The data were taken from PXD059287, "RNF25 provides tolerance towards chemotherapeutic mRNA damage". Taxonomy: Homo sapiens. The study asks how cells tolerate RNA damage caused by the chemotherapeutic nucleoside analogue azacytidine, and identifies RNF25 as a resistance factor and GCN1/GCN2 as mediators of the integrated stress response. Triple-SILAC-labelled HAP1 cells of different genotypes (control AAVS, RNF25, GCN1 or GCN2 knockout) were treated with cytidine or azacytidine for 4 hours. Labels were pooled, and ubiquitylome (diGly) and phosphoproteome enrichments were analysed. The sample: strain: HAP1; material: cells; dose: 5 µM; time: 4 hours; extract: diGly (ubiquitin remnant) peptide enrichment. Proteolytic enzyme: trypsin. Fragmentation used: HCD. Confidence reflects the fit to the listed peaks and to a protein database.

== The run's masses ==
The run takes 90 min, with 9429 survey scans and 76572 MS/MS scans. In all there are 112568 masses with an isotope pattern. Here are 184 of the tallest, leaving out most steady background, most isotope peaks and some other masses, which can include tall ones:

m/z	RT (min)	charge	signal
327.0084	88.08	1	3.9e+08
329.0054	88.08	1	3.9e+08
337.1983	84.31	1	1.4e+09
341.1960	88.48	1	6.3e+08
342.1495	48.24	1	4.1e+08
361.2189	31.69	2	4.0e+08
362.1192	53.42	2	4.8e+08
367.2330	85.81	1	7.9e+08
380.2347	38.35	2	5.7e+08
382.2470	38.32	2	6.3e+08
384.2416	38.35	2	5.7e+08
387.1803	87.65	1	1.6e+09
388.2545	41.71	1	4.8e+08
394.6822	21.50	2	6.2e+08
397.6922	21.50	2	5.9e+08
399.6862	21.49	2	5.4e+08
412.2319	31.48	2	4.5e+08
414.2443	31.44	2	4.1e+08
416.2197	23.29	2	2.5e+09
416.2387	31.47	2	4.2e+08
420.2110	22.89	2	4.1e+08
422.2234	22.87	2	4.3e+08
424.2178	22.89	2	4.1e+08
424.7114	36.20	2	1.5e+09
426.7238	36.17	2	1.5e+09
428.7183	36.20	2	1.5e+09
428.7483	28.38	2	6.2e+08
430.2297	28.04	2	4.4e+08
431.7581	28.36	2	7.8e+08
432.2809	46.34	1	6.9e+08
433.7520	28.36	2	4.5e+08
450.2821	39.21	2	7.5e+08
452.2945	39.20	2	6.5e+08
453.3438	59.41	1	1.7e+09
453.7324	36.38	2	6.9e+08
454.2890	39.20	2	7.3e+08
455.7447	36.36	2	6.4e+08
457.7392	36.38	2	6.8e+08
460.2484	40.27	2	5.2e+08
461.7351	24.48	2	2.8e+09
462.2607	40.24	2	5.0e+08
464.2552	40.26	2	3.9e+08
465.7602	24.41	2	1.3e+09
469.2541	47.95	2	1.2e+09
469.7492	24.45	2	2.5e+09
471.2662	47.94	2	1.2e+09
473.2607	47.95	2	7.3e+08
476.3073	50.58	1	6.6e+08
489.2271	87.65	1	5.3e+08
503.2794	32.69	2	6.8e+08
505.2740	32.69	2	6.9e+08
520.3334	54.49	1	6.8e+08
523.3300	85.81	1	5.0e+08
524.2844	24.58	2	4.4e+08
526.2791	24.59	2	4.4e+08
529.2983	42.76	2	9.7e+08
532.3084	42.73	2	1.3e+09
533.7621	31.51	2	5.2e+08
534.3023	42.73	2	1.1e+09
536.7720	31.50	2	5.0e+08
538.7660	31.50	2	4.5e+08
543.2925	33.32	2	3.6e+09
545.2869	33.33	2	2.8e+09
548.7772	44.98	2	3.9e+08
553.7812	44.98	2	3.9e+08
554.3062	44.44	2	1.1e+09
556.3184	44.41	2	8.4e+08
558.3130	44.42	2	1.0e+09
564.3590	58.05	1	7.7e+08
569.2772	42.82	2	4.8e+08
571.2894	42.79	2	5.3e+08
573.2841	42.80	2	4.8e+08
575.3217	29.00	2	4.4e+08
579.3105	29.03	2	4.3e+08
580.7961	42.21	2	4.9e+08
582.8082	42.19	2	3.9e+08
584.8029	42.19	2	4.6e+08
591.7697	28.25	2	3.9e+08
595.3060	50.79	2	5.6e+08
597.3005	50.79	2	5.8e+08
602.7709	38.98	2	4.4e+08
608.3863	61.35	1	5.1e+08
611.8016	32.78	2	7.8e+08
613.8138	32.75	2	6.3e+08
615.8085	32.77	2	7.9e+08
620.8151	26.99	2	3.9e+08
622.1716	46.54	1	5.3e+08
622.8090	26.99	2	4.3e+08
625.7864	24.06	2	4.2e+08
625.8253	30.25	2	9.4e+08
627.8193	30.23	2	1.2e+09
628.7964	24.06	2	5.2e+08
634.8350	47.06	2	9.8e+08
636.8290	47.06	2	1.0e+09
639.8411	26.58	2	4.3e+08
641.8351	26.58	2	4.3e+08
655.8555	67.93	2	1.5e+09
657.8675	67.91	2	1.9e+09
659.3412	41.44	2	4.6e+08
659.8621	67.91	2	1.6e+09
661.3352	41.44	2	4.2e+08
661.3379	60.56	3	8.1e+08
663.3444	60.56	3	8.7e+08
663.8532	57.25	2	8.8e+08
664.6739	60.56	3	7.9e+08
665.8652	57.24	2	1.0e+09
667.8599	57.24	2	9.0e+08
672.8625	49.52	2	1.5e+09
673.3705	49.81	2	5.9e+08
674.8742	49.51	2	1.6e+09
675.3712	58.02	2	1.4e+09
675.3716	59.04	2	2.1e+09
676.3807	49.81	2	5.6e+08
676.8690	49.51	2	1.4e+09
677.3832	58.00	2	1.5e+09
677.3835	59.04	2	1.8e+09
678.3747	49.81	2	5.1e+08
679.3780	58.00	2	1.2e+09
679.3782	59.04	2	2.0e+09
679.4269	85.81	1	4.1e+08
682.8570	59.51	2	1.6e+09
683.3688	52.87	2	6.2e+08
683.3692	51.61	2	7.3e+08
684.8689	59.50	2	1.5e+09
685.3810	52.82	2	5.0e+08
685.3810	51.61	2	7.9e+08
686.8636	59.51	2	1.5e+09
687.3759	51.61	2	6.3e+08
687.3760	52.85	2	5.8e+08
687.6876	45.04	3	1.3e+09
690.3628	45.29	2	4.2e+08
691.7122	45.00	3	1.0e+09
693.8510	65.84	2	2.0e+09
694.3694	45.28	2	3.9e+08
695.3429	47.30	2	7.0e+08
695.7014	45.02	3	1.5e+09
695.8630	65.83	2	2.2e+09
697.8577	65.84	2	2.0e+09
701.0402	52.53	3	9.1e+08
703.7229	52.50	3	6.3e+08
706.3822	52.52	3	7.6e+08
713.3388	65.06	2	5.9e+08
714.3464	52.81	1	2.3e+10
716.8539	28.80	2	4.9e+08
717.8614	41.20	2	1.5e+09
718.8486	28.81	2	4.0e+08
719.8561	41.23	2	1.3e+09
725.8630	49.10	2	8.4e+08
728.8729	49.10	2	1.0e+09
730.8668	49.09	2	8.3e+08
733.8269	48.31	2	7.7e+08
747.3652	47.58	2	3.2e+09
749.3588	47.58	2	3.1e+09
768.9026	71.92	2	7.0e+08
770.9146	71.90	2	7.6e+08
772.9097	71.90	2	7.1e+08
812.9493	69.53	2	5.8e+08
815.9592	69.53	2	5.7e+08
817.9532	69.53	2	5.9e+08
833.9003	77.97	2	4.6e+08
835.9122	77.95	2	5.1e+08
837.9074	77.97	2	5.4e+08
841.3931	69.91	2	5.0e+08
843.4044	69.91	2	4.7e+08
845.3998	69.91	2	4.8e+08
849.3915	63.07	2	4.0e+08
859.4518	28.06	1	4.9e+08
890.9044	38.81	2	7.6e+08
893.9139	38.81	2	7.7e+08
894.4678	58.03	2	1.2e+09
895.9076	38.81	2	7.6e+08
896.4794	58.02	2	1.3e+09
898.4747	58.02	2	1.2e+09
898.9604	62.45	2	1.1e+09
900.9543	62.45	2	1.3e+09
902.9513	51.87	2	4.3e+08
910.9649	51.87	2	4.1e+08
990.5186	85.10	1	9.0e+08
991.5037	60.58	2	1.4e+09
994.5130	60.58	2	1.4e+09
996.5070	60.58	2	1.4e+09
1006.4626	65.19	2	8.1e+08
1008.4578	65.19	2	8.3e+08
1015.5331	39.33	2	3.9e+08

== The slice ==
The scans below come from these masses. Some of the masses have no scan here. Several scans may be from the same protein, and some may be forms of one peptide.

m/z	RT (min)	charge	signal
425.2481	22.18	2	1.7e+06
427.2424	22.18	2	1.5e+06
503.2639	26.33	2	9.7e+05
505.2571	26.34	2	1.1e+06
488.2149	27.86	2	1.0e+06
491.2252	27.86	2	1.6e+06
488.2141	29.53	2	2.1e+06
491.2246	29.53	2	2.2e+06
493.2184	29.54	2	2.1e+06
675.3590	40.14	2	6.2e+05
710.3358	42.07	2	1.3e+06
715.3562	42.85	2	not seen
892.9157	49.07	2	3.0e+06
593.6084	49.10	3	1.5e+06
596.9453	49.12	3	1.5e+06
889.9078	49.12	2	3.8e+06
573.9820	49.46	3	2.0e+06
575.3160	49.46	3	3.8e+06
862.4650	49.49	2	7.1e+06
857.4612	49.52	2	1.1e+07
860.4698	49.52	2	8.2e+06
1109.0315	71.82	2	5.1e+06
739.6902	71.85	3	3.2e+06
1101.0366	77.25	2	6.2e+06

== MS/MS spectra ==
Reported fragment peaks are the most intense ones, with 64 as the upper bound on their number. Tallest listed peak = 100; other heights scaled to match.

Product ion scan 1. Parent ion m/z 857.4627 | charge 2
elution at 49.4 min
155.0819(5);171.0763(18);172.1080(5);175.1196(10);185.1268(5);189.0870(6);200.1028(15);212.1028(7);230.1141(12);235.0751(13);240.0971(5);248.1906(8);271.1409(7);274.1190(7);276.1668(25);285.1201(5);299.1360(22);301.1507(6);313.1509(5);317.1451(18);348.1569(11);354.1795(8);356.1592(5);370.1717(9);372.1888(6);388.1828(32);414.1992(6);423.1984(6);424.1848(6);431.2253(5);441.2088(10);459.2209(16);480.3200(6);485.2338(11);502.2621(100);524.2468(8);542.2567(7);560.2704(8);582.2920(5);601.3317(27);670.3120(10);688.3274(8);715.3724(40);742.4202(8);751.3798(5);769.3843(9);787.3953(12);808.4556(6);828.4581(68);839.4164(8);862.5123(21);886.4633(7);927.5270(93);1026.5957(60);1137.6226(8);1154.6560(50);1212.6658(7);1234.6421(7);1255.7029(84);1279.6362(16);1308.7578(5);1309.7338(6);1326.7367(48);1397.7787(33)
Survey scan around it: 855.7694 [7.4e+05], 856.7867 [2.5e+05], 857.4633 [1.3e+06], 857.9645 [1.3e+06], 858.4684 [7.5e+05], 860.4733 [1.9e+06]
Best hit: STQAATQVVLNVPETR [high]
From: Mitochondrial-processing peptidase subunit beta (PMPCB, O75439)
Assignments:
175.1196 y1
276.1668 y2
502.2621 y4
601.3317 y5
715.3724 y6
828.4581 y7
927.5270 y8
1026.5957 y9
1154.6560 y10
1255.7029 y11
1326.7367 y12
1397.7787 y13
189.0870 b2
317.1451 b3
388.1828 b4
459.2209 b5
560.2704 b6
688.3274 b7
787.3953 b8
886.4633 b9
1212.6658 b12
485.2338 y4-NH3
1137.6226 y10-NH3
171.0763 b2-H2O
299.1360 b3-H2O
370.1717 b4-H2O
441.2088 b5-H2O
542.2567 b6-H2O
670.3120 b7-H2O
769.3843 b8-H2O
431.2253 a5
172.1080 internal QA-CO
200.1028 internal QA
212.1028 internal TQ-H2O
230.1141 internal TQ
271.1409 internal QAA
301.1507 internal TQA
372.1888 internal TQAA

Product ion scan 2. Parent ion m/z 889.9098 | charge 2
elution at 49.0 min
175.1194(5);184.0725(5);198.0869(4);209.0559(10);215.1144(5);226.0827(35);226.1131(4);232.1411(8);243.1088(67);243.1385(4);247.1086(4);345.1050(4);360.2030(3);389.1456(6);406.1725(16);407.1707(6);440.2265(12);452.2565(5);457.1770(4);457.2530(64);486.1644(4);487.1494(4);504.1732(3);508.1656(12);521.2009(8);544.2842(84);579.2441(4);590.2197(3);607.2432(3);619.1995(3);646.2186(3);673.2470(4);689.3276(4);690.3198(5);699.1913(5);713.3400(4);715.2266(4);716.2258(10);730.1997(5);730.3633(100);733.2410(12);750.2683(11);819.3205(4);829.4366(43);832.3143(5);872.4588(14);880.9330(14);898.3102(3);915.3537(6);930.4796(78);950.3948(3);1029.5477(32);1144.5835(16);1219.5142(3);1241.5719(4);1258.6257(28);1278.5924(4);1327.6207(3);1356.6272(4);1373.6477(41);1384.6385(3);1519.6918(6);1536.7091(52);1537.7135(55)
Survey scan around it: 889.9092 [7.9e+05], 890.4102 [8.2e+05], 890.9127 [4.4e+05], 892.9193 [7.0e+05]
Best hit: NQYDNDVTVWSPQGR [high]
From: Proteasome subunit alpha type-1 (PSMA1, P25786)
Assignments:
175.1194 y1
232.1411 y2
360.2030 y3
457.2530 y4
544.2842 y5
730.3633 y6
829.4366 y7
930.4796 y8
1029.5477 y9
1144.5835 y10
1258.6257 y11
1373.6477 y12
1536.7091 y13
243.1088 b2
406.1725 b3
521.2009 b4
750.2683 b6
950.3948 b8
440.2265 y4-NH3
713.3400 y6-NH3
1356.6272 y12-NH3
1519.6918 y13-NH3
226.0827 b2-NH3
389.1456 b3-NH3
504.1732 b4-NH3
733.2410 b6-NH3
832.3143 b7-NH3
215.1144 a2
345.1050 internal DND
508.1656 internal YDND
1537.7135 y13 iso1

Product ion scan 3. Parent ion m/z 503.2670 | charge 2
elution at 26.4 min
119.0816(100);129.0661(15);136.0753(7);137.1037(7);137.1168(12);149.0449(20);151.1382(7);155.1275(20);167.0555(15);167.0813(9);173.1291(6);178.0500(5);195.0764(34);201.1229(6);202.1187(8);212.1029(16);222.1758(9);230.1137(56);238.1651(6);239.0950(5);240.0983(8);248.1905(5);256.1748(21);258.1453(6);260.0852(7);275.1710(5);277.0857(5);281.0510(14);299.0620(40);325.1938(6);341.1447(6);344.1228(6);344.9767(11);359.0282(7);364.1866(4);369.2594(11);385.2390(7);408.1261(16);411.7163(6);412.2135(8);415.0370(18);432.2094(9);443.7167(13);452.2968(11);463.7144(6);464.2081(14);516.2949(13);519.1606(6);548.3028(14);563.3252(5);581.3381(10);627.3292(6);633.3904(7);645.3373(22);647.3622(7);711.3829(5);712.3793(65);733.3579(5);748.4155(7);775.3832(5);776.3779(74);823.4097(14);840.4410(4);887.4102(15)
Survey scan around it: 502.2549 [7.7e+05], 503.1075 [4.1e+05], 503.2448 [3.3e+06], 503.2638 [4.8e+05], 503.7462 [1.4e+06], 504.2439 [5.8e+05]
Best hit: EQTVYYAK[+4.0251] [fairly high]
From: Mitochondrial-processing peptidase subunit beta (PMPCB, O75439)
Assignments:
151.1382 y1
222.1758 y2
385.2390 y3
548.3028 y4
748.4155 y6
240.0983 b2-H2O
341.1447 b3-H2O
230.1137 a2
136.0753 Y immonium

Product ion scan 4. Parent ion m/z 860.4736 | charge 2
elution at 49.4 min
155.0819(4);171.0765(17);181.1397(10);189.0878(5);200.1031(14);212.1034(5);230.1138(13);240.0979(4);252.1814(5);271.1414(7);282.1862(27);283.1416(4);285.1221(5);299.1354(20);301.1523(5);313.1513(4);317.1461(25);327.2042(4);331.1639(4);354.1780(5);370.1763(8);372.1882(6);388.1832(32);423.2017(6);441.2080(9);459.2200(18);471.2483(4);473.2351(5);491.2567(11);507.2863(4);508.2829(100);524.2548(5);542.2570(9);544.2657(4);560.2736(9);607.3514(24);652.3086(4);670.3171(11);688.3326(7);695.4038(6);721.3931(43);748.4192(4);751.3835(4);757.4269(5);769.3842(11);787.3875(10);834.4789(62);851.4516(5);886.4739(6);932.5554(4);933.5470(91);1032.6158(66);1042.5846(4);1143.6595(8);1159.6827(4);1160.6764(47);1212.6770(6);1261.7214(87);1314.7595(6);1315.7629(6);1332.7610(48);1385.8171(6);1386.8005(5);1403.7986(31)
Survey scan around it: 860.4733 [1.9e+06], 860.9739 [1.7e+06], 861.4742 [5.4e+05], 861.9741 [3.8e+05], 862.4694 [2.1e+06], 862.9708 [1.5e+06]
Relative to scan 1, the neutral mass is about 6.02 Da heavier. The peaks in common include scan 1's b2, b3, b4, b5, b6 and b7. Shifted by that mass: that scan's y1 to 181.1397, y2 to 282.1862, y4 to 508.2829, y5 to 607.3514, y6 to 721.3931.
Best hit: STQAATQVVLNVPETR[+6.0201] [high]
From: Mitochondrial-processing peptidase subunit beta (PMPCB, O75439)
Assignments:
181.1397 y1
282.1862 y2
508.2829 y4
607.3514 y5
721.3931 y6
834.4789 y7
933.5470 y8
1032.6158 y9
1160.6764 y10
1261.7214 y11
1332.7610 y12
1403.7986 y13
189.0878 b2
317.1461 b3
388.1832 b4
459.2200 b5
560.2736 b6
688.3326 b7
491.2567 y4-NH3
1314.7595 y12-H2O
757.4269 y14-H2O^2+
171.0765 b2-H2O
299.1354 b3-H2O
370.1763 b4-H2O
441.2080 b5-H2O
542.2570 b6-H2O
670.3171 b7-H2O
769.3842 b8-H2O
200.1031 internal QA
212.1034 internal TQ-H2O
230.1138 internal TQ
271.1414 internal QAA
283.1416 internal TQA-H2O
301.1523 internal TQA
327.2042 internal QVV
372.1882 internal TQAA
1315.7629 y12-H2O iso1

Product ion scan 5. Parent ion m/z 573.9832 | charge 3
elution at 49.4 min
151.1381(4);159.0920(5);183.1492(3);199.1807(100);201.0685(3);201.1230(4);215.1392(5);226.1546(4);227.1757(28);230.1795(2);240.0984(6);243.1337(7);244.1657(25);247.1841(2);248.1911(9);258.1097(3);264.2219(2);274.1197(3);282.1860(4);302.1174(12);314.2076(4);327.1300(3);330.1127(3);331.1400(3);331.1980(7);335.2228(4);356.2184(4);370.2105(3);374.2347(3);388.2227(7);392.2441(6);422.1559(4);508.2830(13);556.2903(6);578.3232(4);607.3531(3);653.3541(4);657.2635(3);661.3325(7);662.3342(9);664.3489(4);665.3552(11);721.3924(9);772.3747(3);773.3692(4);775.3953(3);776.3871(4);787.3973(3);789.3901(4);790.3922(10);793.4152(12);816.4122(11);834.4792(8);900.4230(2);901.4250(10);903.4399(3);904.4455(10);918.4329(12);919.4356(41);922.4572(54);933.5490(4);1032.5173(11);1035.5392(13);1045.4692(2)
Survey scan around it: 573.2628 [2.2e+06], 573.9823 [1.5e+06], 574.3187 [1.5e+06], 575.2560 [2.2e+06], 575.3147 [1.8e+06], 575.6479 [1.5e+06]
Same neutral mass as scan 4, in a different charge state and at about the same time. The peaks in common include scan 4's y2, y4, y5, y6, y7 and y8.
Best hit: STQAATQVVLNVPETR[+6.0201] [medium]
From: Mitochondrial-processing peptidase subunit beta (PMPCB, O75439), if the peptide is right
Assignments:
282.1860 y2
508.2830 y4
607.3531 y5
721.3924 y6
834.4792 y7
933.5490 y8
787.3973 b8

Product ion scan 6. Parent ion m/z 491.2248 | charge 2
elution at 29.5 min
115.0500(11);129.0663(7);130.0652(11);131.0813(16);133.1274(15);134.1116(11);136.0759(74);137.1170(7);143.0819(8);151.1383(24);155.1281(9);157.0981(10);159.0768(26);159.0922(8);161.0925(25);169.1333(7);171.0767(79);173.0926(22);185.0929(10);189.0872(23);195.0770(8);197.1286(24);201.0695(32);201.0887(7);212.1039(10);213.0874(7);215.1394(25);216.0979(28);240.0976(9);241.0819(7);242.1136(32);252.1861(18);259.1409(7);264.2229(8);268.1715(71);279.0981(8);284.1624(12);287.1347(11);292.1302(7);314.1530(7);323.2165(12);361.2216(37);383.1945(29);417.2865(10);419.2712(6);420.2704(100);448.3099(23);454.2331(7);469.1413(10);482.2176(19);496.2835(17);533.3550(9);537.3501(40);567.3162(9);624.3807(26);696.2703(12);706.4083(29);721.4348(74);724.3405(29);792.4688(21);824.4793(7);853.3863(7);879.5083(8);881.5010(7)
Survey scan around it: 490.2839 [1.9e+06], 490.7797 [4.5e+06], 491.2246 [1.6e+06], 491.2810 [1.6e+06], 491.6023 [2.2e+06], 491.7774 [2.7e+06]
Best hit: QEC[+125.0477]LDSR[+6.0201] [fairly high]
From: Proteasome subunit alpha type-1 (PSMA1, P25786)
Assignments:
268.1715 y2
383.1945 y3
496.2835 y4
724.3405 y5
853.3863 y6
240.0976 b2-H2O
241.0819 b2-NH3
469.1413 b3-NH3
696.2703 b5-H2O
482.2176 p-H2O^2+

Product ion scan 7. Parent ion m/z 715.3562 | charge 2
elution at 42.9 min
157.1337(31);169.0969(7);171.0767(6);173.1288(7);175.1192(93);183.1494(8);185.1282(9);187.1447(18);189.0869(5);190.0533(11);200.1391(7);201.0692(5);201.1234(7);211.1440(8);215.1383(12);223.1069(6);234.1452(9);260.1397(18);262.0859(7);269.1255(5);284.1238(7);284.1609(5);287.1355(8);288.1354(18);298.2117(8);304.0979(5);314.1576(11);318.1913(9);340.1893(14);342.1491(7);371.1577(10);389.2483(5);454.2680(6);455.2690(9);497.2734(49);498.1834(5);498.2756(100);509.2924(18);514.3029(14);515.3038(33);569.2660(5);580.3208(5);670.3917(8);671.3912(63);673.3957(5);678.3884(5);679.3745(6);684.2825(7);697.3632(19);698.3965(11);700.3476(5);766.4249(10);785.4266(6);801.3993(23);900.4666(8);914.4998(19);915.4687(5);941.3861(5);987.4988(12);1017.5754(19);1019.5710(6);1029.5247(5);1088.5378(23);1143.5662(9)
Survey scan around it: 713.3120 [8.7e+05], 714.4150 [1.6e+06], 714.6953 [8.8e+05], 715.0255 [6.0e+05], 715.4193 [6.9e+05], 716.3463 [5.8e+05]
Best hit: LC[+125.0477]TSVTESEVAR[+10.0083] [medium]
From: Mitochondrial-processing peptidase subunit beta (PMPCB, O75439), if the peptide is right
Assignments:
185.1282 y1
700.3476 y6
801.3993 y7
900.4666 y8
987.4988 y9
1088.5378 y10
342.1491 b2
314.1576 a2

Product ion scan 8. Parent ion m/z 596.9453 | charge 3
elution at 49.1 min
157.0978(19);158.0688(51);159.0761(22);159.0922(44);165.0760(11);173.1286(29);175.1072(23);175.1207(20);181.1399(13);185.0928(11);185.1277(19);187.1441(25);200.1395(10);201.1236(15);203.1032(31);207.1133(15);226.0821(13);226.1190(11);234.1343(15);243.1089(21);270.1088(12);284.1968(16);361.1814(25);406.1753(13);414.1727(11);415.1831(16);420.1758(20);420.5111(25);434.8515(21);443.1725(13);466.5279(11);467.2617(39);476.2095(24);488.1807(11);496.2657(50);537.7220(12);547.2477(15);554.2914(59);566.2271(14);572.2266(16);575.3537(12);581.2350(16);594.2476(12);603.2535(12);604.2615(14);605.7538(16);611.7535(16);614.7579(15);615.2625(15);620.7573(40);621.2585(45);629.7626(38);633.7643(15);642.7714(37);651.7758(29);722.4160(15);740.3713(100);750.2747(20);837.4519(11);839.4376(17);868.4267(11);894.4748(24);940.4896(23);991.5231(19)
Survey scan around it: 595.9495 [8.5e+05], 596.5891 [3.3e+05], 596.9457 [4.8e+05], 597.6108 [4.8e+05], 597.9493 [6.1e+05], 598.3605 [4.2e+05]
Relative to scan 2, this peptide measures about 10.01 Da heavier. Recurring here: scan 2's b2, b3 and b6. Moved by the same mass: that scan's y1 to 185.1277, y4 to 467.2617, y5 to 554.2914, y6 to 740.3713, y7 to 839.4376.
Best hit: NQYDNDVTVWSPQGR[+10.0083] [high]
From: Proteasome subunit alpha type-1 (PSMA1, P25786)
Assignments:
185.1277 y1
467.2617 y4
234.1343 y4^2+
554.2914 y5
740.3713 y6
839.4376 y7
940.4896 y8
243.1089 b2
406.1753 b3
750.2747 b6
226.0821 b2-NH3
159.0922 W immonium

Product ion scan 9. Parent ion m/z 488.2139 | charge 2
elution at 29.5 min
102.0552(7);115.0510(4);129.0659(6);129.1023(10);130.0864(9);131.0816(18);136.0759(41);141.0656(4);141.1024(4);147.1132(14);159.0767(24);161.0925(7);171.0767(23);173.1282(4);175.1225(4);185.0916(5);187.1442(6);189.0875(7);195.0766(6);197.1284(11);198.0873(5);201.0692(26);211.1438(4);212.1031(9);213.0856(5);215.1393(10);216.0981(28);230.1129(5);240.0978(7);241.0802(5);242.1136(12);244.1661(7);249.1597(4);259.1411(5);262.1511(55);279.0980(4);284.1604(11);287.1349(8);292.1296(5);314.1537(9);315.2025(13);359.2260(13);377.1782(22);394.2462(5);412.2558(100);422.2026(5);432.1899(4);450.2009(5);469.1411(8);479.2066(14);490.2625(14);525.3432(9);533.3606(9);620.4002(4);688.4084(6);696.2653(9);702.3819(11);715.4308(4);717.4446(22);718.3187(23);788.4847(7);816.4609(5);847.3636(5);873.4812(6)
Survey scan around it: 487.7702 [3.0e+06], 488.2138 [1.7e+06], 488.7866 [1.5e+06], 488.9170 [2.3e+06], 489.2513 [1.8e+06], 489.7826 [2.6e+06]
Against scan 6, the neutral mass is about 6.02 Da lighter. Shifted by that mass: scan 6's y2 to 262.1511, y3 to 377.1782, y4 to 490.2625, y5 to 718.3187, y6 to 847.3636.
Best hit: QEC[+125.0477]LDSR [fairly high]
From: Proteasome subunit alpha type-1 (PSMA1, P25786)
Assignments:
262.1511 y2
377.1782 y3
490.2625 y4
718.3187 y5
847.3636 y6
240.0978 b2-H2O
241.0802 b2-NH3
469.1411 b3-NH3
696.2653 b5-H2O
230.1129 a2
479.2066 p-H2O^2+
102.0552 E immonium
Looks chimeric with: TGGAYIPPAK, 2+, precursor 487.77. Ions: y1 147.1132, b2 159.0767, b3 216.0981, b4 287.1349, y3 315.2025, y4 412.2558, b5 450.2009, y5 525.3432, y8 816.4609, y9 873.4812

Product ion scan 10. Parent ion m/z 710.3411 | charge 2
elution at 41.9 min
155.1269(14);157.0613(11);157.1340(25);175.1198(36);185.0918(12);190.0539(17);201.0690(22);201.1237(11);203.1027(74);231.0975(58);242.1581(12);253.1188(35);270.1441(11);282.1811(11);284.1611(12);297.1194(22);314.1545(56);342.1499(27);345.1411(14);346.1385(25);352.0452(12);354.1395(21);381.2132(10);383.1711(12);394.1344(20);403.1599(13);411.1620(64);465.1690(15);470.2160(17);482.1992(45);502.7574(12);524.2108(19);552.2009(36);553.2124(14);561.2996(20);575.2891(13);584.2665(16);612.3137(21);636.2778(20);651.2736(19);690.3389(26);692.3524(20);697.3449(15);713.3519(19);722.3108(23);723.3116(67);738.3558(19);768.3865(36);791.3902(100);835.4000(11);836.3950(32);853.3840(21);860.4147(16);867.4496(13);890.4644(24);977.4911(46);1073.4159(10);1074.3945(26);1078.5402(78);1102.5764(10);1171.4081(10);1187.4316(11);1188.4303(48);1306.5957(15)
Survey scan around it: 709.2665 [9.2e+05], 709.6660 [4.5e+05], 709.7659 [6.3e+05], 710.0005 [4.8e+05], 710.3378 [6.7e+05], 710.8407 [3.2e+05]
Best hit: LC[+125.0477]TSVTESEVAR [fairly high]
From: Mitochondrial-processing peptidase subunit beta (PMPCB, O75439)
Assignments:
175.1198 y1
561.2996 y5
690.3389 y6
791.3902 y7
890.4644 y8
977.4911 y9
1078.5402 y10
1306.5957 y11
342.1499 b2
314.1545 a2

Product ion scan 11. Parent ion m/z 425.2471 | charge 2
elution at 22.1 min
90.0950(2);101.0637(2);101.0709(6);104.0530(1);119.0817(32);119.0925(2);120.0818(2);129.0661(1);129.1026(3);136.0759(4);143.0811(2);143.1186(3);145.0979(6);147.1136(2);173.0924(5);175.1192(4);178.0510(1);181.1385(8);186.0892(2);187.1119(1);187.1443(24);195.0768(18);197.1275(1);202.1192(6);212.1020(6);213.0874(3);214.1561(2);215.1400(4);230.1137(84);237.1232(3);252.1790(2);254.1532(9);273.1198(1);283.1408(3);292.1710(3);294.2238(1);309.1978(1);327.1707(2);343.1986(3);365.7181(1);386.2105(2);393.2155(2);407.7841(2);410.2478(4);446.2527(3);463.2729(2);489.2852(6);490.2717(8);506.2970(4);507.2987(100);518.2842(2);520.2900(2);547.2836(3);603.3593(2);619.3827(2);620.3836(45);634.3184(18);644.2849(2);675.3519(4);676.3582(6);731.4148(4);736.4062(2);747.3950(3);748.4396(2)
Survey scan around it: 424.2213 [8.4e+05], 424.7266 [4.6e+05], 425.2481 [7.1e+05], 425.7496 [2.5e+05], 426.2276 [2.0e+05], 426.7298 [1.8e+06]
Best hit: TQIPTQR[+6.0201] [high]
From: Proteasome subunit alpha type-1 (PSMA1, P25786)
Assignments:
181.1385 y1
309.1978 y2
410.2478 y3
507.2987 y4
254.1532 y4^2+
620.3836 y5
748.4396 y6
230.1137 b2
343.1986 b3
292.1710 y2-NH3
393.2155 y3-NH3
489.2852 y4-H2O
490.2717 y4-NH3
603.3593 y5-NH3
731.4148 y6-NH3
365.7181 y6-H2O^2+
212.1020 b2-H2O
213.0874 b2-NH3
202.1192 a2
101.0709 Q immonium

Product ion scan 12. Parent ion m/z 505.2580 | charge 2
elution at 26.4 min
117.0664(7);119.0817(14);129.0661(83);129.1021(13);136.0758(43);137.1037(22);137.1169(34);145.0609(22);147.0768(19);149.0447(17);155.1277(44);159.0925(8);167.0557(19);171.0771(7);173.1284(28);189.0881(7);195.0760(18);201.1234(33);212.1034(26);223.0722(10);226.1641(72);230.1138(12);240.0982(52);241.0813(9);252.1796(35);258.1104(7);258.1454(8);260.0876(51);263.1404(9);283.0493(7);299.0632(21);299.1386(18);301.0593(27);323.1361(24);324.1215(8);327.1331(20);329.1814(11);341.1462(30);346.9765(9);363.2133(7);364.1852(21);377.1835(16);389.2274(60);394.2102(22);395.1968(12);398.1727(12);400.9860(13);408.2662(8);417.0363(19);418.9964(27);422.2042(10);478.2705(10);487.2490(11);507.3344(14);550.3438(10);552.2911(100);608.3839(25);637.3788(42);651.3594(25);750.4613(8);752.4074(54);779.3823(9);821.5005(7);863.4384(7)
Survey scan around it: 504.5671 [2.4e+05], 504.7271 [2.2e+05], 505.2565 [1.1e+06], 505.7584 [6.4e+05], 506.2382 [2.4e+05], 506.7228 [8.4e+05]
Compared with scan 3, this peptide measures about 3.98 Da heavier. Moved by the same mass: that scan's y2 to 226.1641, y3 to 389.2274, y4 to 552.2911, y6 to 752.4074.
Best hit: EQTVYYAK[+8.0142] [high]
From: Mitochondrial-processing peptidase subunit beta (PMPCB, O75439)
Assignments:
155.1277 y1
226.1641 y2
389.2274 y3
552.2911 y4
651.3594 y5
752.4074 y6
258.1104 b2
137.1169 y1-H2O
863.4384 y7-NH3
240.0982 b2-H2O
241.0813 b2-NH3
341.1462 b3-H2O
230.1138 a2
329.1814 internal QTV
364.1852 internal TVY
398.1727 internal YYA
136.0758 Y immonium

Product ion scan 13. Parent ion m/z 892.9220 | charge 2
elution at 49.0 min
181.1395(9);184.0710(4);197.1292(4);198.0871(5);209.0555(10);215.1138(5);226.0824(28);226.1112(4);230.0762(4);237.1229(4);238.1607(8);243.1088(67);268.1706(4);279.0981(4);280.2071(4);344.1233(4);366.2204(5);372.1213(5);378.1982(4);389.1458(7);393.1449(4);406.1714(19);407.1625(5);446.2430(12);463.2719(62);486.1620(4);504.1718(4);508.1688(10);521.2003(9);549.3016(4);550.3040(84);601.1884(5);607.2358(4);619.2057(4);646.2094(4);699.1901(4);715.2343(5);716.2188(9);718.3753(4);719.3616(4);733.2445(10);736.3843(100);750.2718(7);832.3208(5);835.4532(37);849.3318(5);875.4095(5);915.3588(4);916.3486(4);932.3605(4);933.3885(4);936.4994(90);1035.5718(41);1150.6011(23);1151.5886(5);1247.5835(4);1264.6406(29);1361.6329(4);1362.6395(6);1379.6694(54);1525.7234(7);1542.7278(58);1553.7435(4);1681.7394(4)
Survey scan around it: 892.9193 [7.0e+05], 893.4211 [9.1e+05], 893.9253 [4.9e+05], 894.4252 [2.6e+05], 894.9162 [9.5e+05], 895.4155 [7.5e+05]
Against scan 2, this peptide measures about 6.02 Da heavier. Recurring here: scan 2's b2, b3, b4 and b6. Moved by the same mass: scan 2's y1 to 181.1395, y2 to 238.1607, y3 to 366.2204, y4 to 463.2719, y5 to 550.3040.
Best hit: NQYDNDVTVWSPQGR[+6.0201] [high]
From: Proteasome subunit alpha type-1 (PSMA1, P25786)
Assignments:
181.1395 y1
238.1607 y2
366.2204 y3
463.2719 y4
550.3040 y5
736.3843 y6
835.4532 y7
936.4994 y8
1035.5718 y9
1150.6011 y10
1264.6406 y11
1379.6694 y12
1542.7278 y13
243.1088 b2
406.1714 b3
521.2003 b4
750.2718 b6
849.3318 b7
446.2430 y4-NH3
718.3753 y6-H2O
719.3616 y6-NH3
1362.6395 y12-NH3
226.0824 b2-NH3
389.1458 b3-NH3
504.1718 b4-NH3
733.2445 b6-NH3
832.3208 b7-NH3
215.1138 a2
230.0762 internal DN
279.0981 internal YD
508.1688 internal YDND

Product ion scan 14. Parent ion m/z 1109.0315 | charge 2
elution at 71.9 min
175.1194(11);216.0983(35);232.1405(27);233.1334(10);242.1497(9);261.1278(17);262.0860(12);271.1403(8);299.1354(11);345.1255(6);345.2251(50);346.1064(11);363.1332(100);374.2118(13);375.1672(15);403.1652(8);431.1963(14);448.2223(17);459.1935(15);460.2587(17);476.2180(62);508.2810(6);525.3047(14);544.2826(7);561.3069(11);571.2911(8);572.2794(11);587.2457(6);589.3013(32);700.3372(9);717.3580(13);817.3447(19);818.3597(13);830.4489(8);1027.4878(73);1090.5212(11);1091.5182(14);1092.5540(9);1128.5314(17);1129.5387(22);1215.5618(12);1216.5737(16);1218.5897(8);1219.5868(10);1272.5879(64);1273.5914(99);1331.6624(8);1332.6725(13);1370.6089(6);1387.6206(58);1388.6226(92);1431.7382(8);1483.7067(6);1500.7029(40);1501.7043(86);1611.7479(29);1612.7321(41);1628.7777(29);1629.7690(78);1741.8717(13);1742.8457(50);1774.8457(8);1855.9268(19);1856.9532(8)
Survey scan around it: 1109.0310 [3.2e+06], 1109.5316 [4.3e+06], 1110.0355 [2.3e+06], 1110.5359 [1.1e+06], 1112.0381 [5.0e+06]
Best hit: TNM[+15.9949]LLQLDGSTPIC[+125.0477]EDIGR [fairly high]
From: Mitochondrial-processing peptidase subunit beta (PMPCB, O75439)
Assignments:
175.1194 y1
232.1405 y2
345.2251 y3
460.2587 y4
817.3447 y6
1027.4878 y8
1128.5314 y9
1215.5618 y10
1272.5879 y11
1387.6206 y12
1500.7029 y13
216.0983 b2
363.1332 b3
476.2180 b4
589.3013 b5
717.3580 b6
830.4489 b7
1628.7777 b14
1370.6089 y12-NH3
299.1354 b3-CH4SO
345.1255 b3-H2O
346.1064 b3-NH3
459.1935 b4-NH3
525.3047 b5-CH4SO
571.2911 b5-H2O
572.2794 b5-NH3
700.3372 b6-NH3
1611.7479 b14-NH3
448.2223 a4
561.3069 a5
233.1334 internal M[+15.9949]L-CO
242.1497 internal LQ
261.1278 internal M[+15.9949]L
262.0860 internal NM[+15.9949]
374.2118 internal M[+15.9949]LL
375.1672 internal NM[+15.9949]L
1129.5387 y9 iso1
1216.5737 y10 iso1
1273.5914 y11 iso1
1388.6226 y12 iso1

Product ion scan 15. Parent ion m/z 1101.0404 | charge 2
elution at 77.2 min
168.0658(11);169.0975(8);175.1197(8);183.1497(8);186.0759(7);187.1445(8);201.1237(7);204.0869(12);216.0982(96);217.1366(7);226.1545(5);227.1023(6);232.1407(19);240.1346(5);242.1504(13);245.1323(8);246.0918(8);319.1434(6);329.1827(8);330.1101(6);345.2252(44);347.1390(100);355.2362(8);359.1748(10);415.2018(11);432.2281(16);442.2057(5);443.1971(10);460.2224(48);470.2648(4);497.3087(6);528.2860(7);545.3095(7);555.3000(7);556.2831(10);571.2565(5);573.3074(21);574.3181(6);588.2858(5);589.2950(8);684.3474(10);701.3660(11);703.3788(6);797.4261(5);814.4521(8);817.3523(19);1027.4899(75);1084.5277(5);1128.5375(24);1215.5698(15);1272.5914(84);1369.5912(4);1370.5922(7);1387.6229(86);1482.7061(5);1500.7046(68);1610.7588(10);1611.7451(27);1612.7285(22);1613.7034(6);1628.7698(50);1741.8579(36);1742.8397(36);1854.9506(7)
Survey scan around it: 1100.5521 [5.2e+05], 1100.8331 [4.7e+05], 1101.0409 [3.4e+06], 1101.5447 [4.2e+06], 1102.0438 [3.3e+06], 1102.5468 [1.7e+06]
Against scan 14, this peptide measures about 15.98 Da lighter. Shared peaks include that scan's y3, y6, y8, y9, y10, y11, y12 and y13. Shifted by that mass: that scan's b5 to 573.3074, b6 to 701.3660, b7 to 814.4521.
Best hit: TNMLLQLDGSTPIC[+125.0477]EDIGR [fairly high]
From: Mitochondrial-processing peptidase subunit beta (PMPCB, O75439)
Assignments:
175.1197 y1
232.1407 y2
345.2252 y3
589.2950 y5
817.3523 y6
1027.4899 y8
1128.5375 y9
1215.5698 y10
1272.5914 y11
1387.6229 y12
1500.7046 y13
1628.7698 y14
1741.8579 y15
216.0982 b2
347.1390 b3
460.2224 b4
573.3074 b5
701.3660 b6
814.4521 b7
1370.5922 y12-NH3
1610.7588 y14-H2O
1611.7451 y14-NH3
330.1101 b3-NH3
443.1971 b4-NH3
555.3000 b5-H2O
556.2831 b5-NH3
797.4261 b7-NH3
319.1434 a3
432.2281 a4
545.3095 a5
217.1366 internal ML-CO
242.1504 internal LQ
245.1323 internal ML
246.0918 internal NM
355.2362 internal LLQ
359.1748 internal NML
470.2648 internal LQLD

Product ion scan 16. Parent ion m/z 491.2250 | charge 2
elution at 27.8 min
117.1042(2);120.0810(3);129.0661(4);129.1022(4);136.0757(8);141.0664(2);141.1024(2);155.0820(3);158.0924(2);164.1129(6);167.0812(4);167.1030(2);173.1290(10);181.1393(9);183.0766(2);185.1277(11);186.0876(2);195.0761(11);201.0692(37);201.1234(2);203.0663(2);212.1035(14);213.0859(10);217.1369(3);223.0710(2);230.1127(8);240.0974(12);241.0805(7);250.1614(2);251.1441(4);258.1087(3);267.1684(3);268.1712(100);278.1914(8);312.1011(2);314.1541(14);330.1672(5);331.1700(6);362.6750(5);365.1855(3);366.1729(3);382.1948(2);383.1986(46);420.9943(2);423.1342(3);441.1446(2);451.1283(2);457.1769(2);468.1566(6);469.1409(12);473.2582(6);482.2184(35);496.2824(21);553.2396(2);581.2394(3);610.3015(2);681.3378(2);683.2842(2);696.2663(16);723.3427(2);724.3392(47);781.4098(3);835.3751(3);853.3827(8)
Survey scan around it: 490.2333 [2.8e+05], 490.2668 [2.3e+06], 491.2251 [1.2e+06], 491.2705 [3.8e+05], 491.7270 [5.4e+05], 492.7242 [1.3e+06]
Same precursor as scan 6, but 2 min earlier. Recurring here: that scan's y2, y3, y4, y5 and y6.
Best hit: QEC[+125.0477]LDSR[+6.0201] [fairly high]
From: Proteasome subunit alpha type-1 (PSMA1, P25786)
Assignments:
181.1393 y1
268.1712 y2
383.1986 y3
496.2824 y4
724.3392 y5
362.6750 y5^2+
853.3827 y6
258.1087 b2
164.1129 y1-NH3
250.1614 y2-H2O
251.1441 y2-NH3
365.1855 y3-H2O
366.1729 y3-NH3
835.3751 y6-H2O
240.0974 b2-H2O
241.0805 b2-NH3
468.1566 b3-H2O
469.1409 b3-NH3
581.2394 b4-H2O
696.2663 b5-H2O
230.1127 a2
482.2184 p-H2O^2+
203.0663 internal DS
457.1769 internal C[+125.0477]LD

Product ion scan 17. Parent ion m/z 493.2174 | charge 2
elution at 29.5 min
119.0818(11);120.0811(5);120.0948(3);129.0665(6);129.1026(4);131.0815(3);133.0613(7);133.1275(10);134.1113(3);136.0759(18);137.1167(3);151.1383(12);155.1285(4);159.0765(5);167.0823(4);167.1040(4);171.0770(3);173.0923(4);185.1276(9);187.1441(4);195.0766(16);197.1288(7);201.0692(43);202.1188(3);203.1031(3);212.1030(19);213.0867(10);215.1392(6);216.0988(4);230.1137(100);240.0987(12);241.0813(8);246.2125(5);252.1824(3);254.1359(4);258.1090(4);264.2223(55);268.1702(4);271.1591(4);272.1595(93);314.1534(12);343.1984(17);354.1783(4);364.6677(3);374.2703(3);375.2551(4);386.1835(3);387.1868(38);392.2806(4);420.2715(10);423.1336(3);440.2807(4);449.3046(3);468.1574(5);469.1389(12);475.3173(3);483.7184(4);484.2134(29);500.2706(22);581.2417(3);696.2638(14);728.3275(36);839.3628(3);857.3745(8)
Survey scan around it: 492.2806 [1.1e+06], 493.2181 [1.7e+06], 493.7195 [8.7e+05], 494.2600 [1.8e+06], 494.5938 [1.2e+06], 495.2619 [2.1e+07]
Relative to scan 9, the neutral mass is about 10.01 Da heavier. Shifted by that mass: that scan's y2 to 272.1595, y3 to 387.1868, y4 to 500.2706, y5 to 728.3275, y6 to 857.3745.
Best hit: QEC[+125.0477]LDSR[+10.0083] [fairly high]
From: Proteasome subunit alpha type-1 (PSMA1, P25786)
Assignments:
185.1276 y1
272.1595 y2
387.1868 y3
500.2706 y4
728.3275 y5
364.6677 y5^2+
857.3745 y6
258.1090 b2
839.3628 y6-H2O
240.0987 b2-H2O
241.0813 b2-NH3
468.1574 b3-H2O
469.1389 b3-NH3
581.2417 b4-H2O
696.2638 b5-H2O
230.1137 a2
484.2134 p-H2O^2+

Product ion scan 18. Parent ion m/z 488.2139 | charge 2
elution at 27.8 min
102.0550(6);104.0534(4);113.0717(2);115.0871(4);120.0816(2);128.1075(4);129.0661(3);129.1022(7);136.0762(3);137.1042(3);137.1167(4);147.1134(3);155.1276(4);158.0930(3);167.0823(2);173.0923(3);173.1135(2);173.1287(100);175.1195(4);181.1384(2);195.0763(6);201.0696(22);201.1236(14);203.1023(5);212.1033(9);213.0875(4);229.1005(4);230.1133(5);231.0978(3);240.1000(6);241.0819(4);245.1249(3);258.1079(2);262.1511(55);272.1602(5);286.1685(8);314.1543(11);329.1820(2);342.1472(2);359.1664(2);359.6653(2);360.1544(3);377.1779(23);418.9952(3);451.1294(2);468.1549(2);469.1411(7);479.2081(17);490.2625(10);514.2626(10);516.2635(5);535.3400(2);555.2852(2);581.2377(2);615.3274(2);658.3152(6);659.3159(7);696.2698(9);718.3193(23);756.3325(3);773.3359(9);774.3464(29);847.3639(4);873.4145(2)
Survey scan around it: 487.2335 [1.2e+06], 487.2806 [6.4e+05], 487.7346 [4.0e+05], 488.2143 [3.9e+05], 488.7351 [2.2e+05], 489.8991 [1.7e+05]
Same precursor as scan 9, but 2 min earlier. Shared peaks include that scan's y2, y3, y4, y5 and y6.
Best hit: QEC[+125.0477]LDSR [fairly high]
From: Proteasome subunit alpha type-1 (PSMA1, P25786)
Assignments:
175.1195 y1
262.1511 y2
377.1779 y3
490.2625 y4
718.3193 y5
359.6653 y5^2+
847.3639 y6
258.1079 b2
158.0930 y1-NH3
245.1249 y2-NH3
359.1664 y3-H2O
360.1544 y3-NH3
240.1000 b2-H2O
241.0819 b2-NH3
468.1549 b3-H2O
469.1411 b3-NH3
581.2377 b4-H2O
696.2698 b5-H2O
230.1133 a2
479.2081 p-H2O^2+
102.0550 E immonium

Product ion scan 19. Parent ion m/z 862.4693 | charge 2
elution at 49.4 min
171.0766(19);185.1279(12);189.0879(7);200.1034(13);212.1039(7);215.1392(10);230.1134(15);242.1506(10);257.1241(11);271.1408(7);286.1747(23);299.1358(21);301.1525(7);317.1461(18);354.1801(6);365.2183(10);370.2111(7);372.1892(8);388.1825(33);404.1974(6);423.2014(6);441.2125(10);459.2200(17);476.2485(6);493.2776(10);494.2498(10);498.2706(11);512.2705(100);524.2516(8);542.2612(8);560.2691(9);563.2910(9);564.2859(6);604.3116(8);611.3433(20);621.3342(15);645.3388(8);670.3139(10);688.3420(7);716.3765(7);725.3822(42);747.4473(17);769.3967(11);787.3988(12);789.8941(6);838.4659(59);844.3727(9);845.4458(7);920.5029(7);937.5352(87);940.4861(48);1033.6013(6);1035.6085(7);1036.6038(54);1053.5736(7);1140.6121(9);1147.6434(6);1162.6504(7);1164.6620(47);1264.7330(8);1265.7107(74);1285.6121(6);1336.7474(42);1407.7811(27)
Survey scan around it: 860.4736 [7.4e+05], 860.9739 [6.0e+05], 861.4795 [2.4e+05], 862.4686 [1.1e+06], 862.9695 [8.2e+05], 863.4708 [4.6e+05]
Compared with scan 1, the neutral mass is about 10.01 Da heavier. The peaks in common include that scan's b2, b3, b4, b5, b6 and b8. Moved by the same mass: scan 1's y1 to 185.1279, y2 to 286.1747, y4 to 512.2705, y5 to 611.3433, y6 to 725.3822.
Best hit: STQAATQVVLNVPETR[+10.0083] [high]
From: Mitochondrial-processing peptidase subunit beta (PMPCB, O75439)
Assignments:
185.1279 y1
286.1747 y2
512.2705 y4
611.3433 y5
725.3822 y6
838.4659 y7
937.5352 y8
1036.6038 y9
1164.6620 y10
1265.7107 y11
1336.7474 y12
1407.7811 y13
189.0879 b2
317.1461 b3
388.1825 b4
459.2200 b5
560.2691 b6
787.3988 b8
920.5029 y8-NH3
1147.6434 y10-NH3
171.0766 b2-H2O
299.1358 b3-H2O
441.2125 b5-H2O
542.2612 b6-H2O
670.3139 b7-H2O
200.1034 internal QA
212.1039 internal TQ-H2O
230.1134 internal TQ
271.1408 internal QAA
301.1525 internal TQA
372.1892 internal TQAA

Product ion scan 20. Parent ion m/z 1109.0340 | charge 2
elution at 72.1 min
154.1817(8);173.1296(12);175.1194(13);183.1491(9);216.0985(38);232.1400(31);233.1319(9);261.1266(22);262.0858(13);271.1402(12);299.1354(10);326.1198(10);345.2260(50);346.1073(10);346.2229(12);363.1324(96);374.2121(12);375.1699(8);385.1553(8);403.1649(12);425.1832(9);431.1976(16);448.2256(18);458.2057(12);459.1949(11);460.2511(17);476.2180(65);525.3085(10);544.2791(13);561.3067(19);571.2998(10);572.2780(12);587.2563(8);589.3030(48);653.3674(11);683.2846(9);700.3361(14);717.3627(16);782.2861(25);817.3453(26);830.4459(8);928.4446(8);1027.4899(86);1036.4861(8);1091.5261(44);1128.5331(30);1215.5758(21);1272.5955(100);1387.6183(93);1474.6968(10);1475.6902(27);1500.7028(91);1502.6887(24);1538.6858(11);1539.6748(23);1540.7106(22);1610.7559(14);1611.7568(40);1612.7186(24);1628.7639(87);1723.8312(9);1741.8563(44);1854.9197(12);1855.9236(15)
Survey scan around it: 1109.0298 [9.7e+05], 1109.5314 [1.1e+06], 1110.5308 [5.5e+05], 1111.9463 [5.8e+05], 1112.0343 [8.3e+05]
Same precursor as scan 14 and at about the same time. Shared peaks include that scan's y4, y6, y8, y9, y10, y11, y12 and y13.
Best hit: TNM[+15.9949]LLQLDGSTPIC[+125.0477]EDIGR [fairly high]
From: Mitochondrial-processing peptidase subunit beta (PMPCB, O75439)
Assignments:
175.1194 y1
232.1400 y2
345.2260 y3
460.2511 y4
817.3453 y6
1027.4899 y8
1128.5331 y9
1215.5758 y10
1272.5955 y11
1387.6183 y12
1500.7028 y13
1741.8563 y15
1854.9197 y16
216.0985 b2
363.1324 b3
476.2180 b4
589.3030 b5
717.3627 b6
830.4459 b7
1628.7639 b14
1723.8312 y15-H2O
299.1354 b3-CH4SO
346.1073 b3-NH3
458.2057 b4-H2O
459.1949 b4-NH3
571.2998 b5-H2O
572.2780 b5-NH3
653.3674 b6-CH4SO
700.3361 b6-NH3
928.4446 b8-NH3
1610.7559 b14-H2O
1611.7568 b14-NH3
448.2256 a4
561.3067 a5
233.1319 internal M[+15.9949]L-CO
261.1266 internal M[+15.9949]L
262.0858 internal NM[+15.9949]
374.2121 internal M[+15.9949]LL
375.1699 internal NM[+15.9949]L
1855.9236 y16 iso1

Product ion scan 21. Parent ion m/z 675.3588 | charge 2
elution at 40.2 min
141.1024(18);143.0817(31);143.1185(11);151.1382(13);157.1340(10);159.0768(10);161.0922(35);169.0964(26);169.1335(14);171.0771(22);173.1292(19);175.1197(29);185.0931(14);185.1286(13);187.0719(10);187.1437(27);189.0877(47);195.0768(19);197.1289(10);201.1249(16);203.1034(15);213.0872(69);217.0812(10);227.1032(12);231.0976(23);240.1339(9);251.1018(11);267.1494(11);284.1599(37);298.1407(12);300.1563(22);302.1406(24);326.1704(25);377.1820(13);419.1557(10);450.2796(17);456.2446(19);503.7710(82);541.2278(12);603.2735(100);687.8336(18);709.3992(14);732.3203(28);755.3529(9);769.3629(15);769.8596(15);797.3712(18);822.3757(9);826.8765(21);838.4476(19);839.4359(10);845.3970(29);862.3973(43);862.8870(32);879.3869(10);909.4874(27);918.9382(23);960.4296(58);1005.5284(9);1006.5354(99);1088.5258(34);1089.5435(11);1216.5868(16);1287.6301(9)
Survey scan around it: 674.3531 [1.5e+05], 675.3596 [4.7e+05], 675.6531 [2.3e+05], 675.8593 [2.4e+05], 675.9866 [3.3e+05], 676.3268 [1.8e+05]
Best hit: ETLPAEQDLTTK[+4.0251] [high]
From: Proteasome subunit alpha type-1 (PSMA1, P25786)
Assignments:
151.1382 y1
709.3992 y6
838.4476 y7
909.4874 y8
1006.5354 y9
503.7710 y9^2+
231.0976 b2
769.3629 b7
213.0872 b2-H2O
326.1704 b3-H2O
203.1034 a2
298.1407 internal PAE
541.2278 internal PAEQD

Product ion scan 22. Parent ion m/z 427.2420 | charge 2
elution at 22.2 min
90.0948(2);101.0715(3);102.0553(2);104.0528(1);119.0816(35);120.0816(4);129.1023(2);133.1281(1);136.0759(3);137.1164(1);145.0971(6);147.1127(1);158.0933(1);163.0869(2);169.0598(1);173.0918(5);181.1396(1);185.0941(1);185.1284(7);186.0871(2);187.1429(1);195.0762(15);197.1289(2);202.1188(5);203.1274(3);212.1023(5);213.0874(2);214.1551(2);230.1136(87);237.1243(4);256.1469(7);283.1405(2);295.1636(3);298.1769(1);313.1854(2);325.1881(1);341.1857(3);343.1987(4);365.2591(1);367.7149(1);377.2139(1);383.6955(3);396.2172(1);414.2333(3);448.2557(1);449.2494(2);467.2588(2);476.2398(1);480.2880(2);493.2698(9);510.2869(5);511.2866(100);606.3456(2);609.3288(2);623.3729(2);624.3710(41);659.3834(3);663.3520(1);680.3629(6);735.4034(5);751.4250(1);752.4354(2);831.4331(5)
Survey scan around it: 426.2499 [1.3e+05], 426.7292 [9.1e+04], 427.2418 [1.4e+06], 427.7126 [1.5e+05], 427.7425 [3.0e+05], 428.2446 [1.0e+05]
Against scan 11, the neutral mass is about 3.99 Da heavier. The peaks in common include that scan's b2 and b3. Moved by the same mass, divided by the ion's charge: scan 11's y1 to 185.1284, y2 to 313.1854, y3 to 414.2333, y4 to 511.2866, y4^2+ to 256.1469.
Best hit: TQIPTQR[+10.0083] [high]
From: Proteasome subunit alpha type-1 (PSMA1, P25786)
Assignments:
185.1284 y1
313.1854 y2
414.2333 y3
511.2866 y4
256.1469 y4^2+
624.3710 y5
752.4354 y6
230.1136 b2
343.1987 b3
735.4034 y6-NH3
367.7149 y6-H2O^2+
212.1023 b2-H2O
213.0874 b2-NH3
325.1881 b3-H2O
202.1188 a2
101.0715 Q immonium

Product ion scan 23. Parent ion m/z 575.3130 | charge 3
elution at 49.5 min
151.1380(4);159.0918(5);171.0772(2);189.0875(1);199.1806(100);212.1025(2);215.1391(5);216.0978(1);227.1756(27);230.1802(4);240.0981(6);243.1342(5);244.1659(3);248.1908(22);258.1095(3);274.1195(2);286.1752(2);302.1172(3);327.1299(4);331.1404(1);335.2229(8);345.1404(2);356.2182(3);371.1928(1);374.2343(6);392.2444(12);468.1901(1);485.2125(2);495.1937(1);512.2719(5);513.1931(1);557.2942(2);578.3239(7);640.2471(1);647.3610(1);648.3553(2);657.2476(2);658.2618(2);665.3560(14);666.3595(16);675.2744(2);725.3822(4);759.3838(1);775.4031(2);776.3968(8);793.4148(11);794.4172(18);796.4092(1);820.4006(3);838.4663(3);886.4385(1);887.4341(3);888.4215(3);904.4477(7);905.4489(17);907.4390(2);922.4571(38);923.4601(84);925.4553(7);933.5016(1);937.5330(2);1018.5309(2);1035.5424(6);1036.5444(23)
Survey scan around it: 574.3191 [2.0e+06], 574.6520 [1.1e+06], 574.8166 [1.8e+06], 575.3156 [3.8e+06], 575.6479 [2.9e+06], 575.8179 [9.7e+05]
The same neutral mass as scan 19, at another charge and at about the same time. Recurring here: scan 19's b2, y2, y4, y6, y7 and y8.
Best hit: STQAATQVVLNVPETR[+10.0083] [low]
From: Mitochondrial-processing peptidase subunit beta (PMPCB, O75439), if the peptide is right
Assignments:
286.1752 y2
512.2719 y4
725.3822 y6
838.4663 y7
937.5330 y8
189.0875 b2
171.0772 b2-H2O

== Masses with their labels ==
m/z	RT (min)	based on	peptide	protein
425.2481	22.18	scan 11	TQIPTQR[+6.0201]	PSMA1
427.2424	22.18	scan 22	TQIPTQR[+10.0083]	PSMA1
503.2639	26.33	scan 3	EQTVYYAK[+4.0251]	PMPCB
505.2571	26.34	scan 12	EQTVYYAK[+8.0142]	PMPCB
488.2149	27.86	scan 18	QEC[+125.0477]LDSR	PSMA1
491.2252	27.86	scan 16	QEC[+125.0477]LDSR[+6.0201]	PSMA1
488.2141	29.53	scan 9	QEC[+125.0477]LDSR	PSMA1
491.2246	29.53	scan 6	QEC[+125.0477]LDSR[+6.0201]	PSMA1
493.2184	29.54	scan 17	QEC[+125.0477]LDSR[+10.0083]	PSMA1
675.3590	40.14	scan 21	ETLPAEQDLTTK[+4.0251]	PSMA1
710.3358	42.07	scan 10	LC[+125.0477]TSVTESEVAR	PMPCB
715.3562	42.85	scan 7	LC[+125.0477]TSVTESEVAR[+10.0083] (uncertain)	PMPCB, if the peptide is right
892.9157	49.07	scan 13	NQYDNDVTVWSPQGR[+6.0201]	PSMA1
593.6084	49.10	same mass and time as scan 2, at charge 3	NQYDNDVTVWSPQGR	PSMA1
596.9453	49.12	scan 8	NQYDNDVTVWSPQGR[+10.0083]	PSMA1
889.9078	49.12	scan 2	NQYDNDVTVWSPQGR	PSMA1
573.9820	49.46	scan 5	STQAATQVVLNVPETR[+6.0201] (uncertain)	PMPCB, if the peptide is right
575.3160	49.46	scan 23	STQAATQVVLNVPETR[+10.0083] (uncertain)	PMPCB, if the peptide is right
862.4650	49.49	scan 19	STQAATQVVLNVPETR[+10.0083]	PMPCB
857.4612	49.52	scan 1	STQAATQVVLNVPETR	PMPCB
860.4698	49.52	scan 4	STQAATQVVLNVPETR[+6.0201]	PMPCB
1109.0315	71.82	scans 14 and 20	TNM[+15.9949]LLQLDGSTPIC[+125.0477]EDIGR	PMPCB
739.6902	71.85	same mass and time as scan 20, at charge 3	TNM[+15.9949]LLQLDGSTPIC[+125.0477]EDIGR	PMPCB
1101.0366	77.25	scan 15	TNMLLQLDGSTPIC[+125.0477]EDIGR	PMPCB

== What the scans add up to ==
- Scans 1, 3, 4, 10, 12, 14, 15, 19 and 20: 4 peptides of Mitochondrial-processing peptidase subunit beta (PMPCB, O75439). These scans cover residues 44-59, 137-144, 388-399 and 406-424 of its 489 residues. Scans 5, 7 and 23 may belong here too.
- Scans 2, 6, 8, 9, 11, 13, 16, 17, 18, 21 and 22: 4 peptides of Proteasome subunit alpha type-1 (PSMA1, P25786). These scans cover residues 4-18, 90-96, 116-122 and 197-208 of its 263 residues.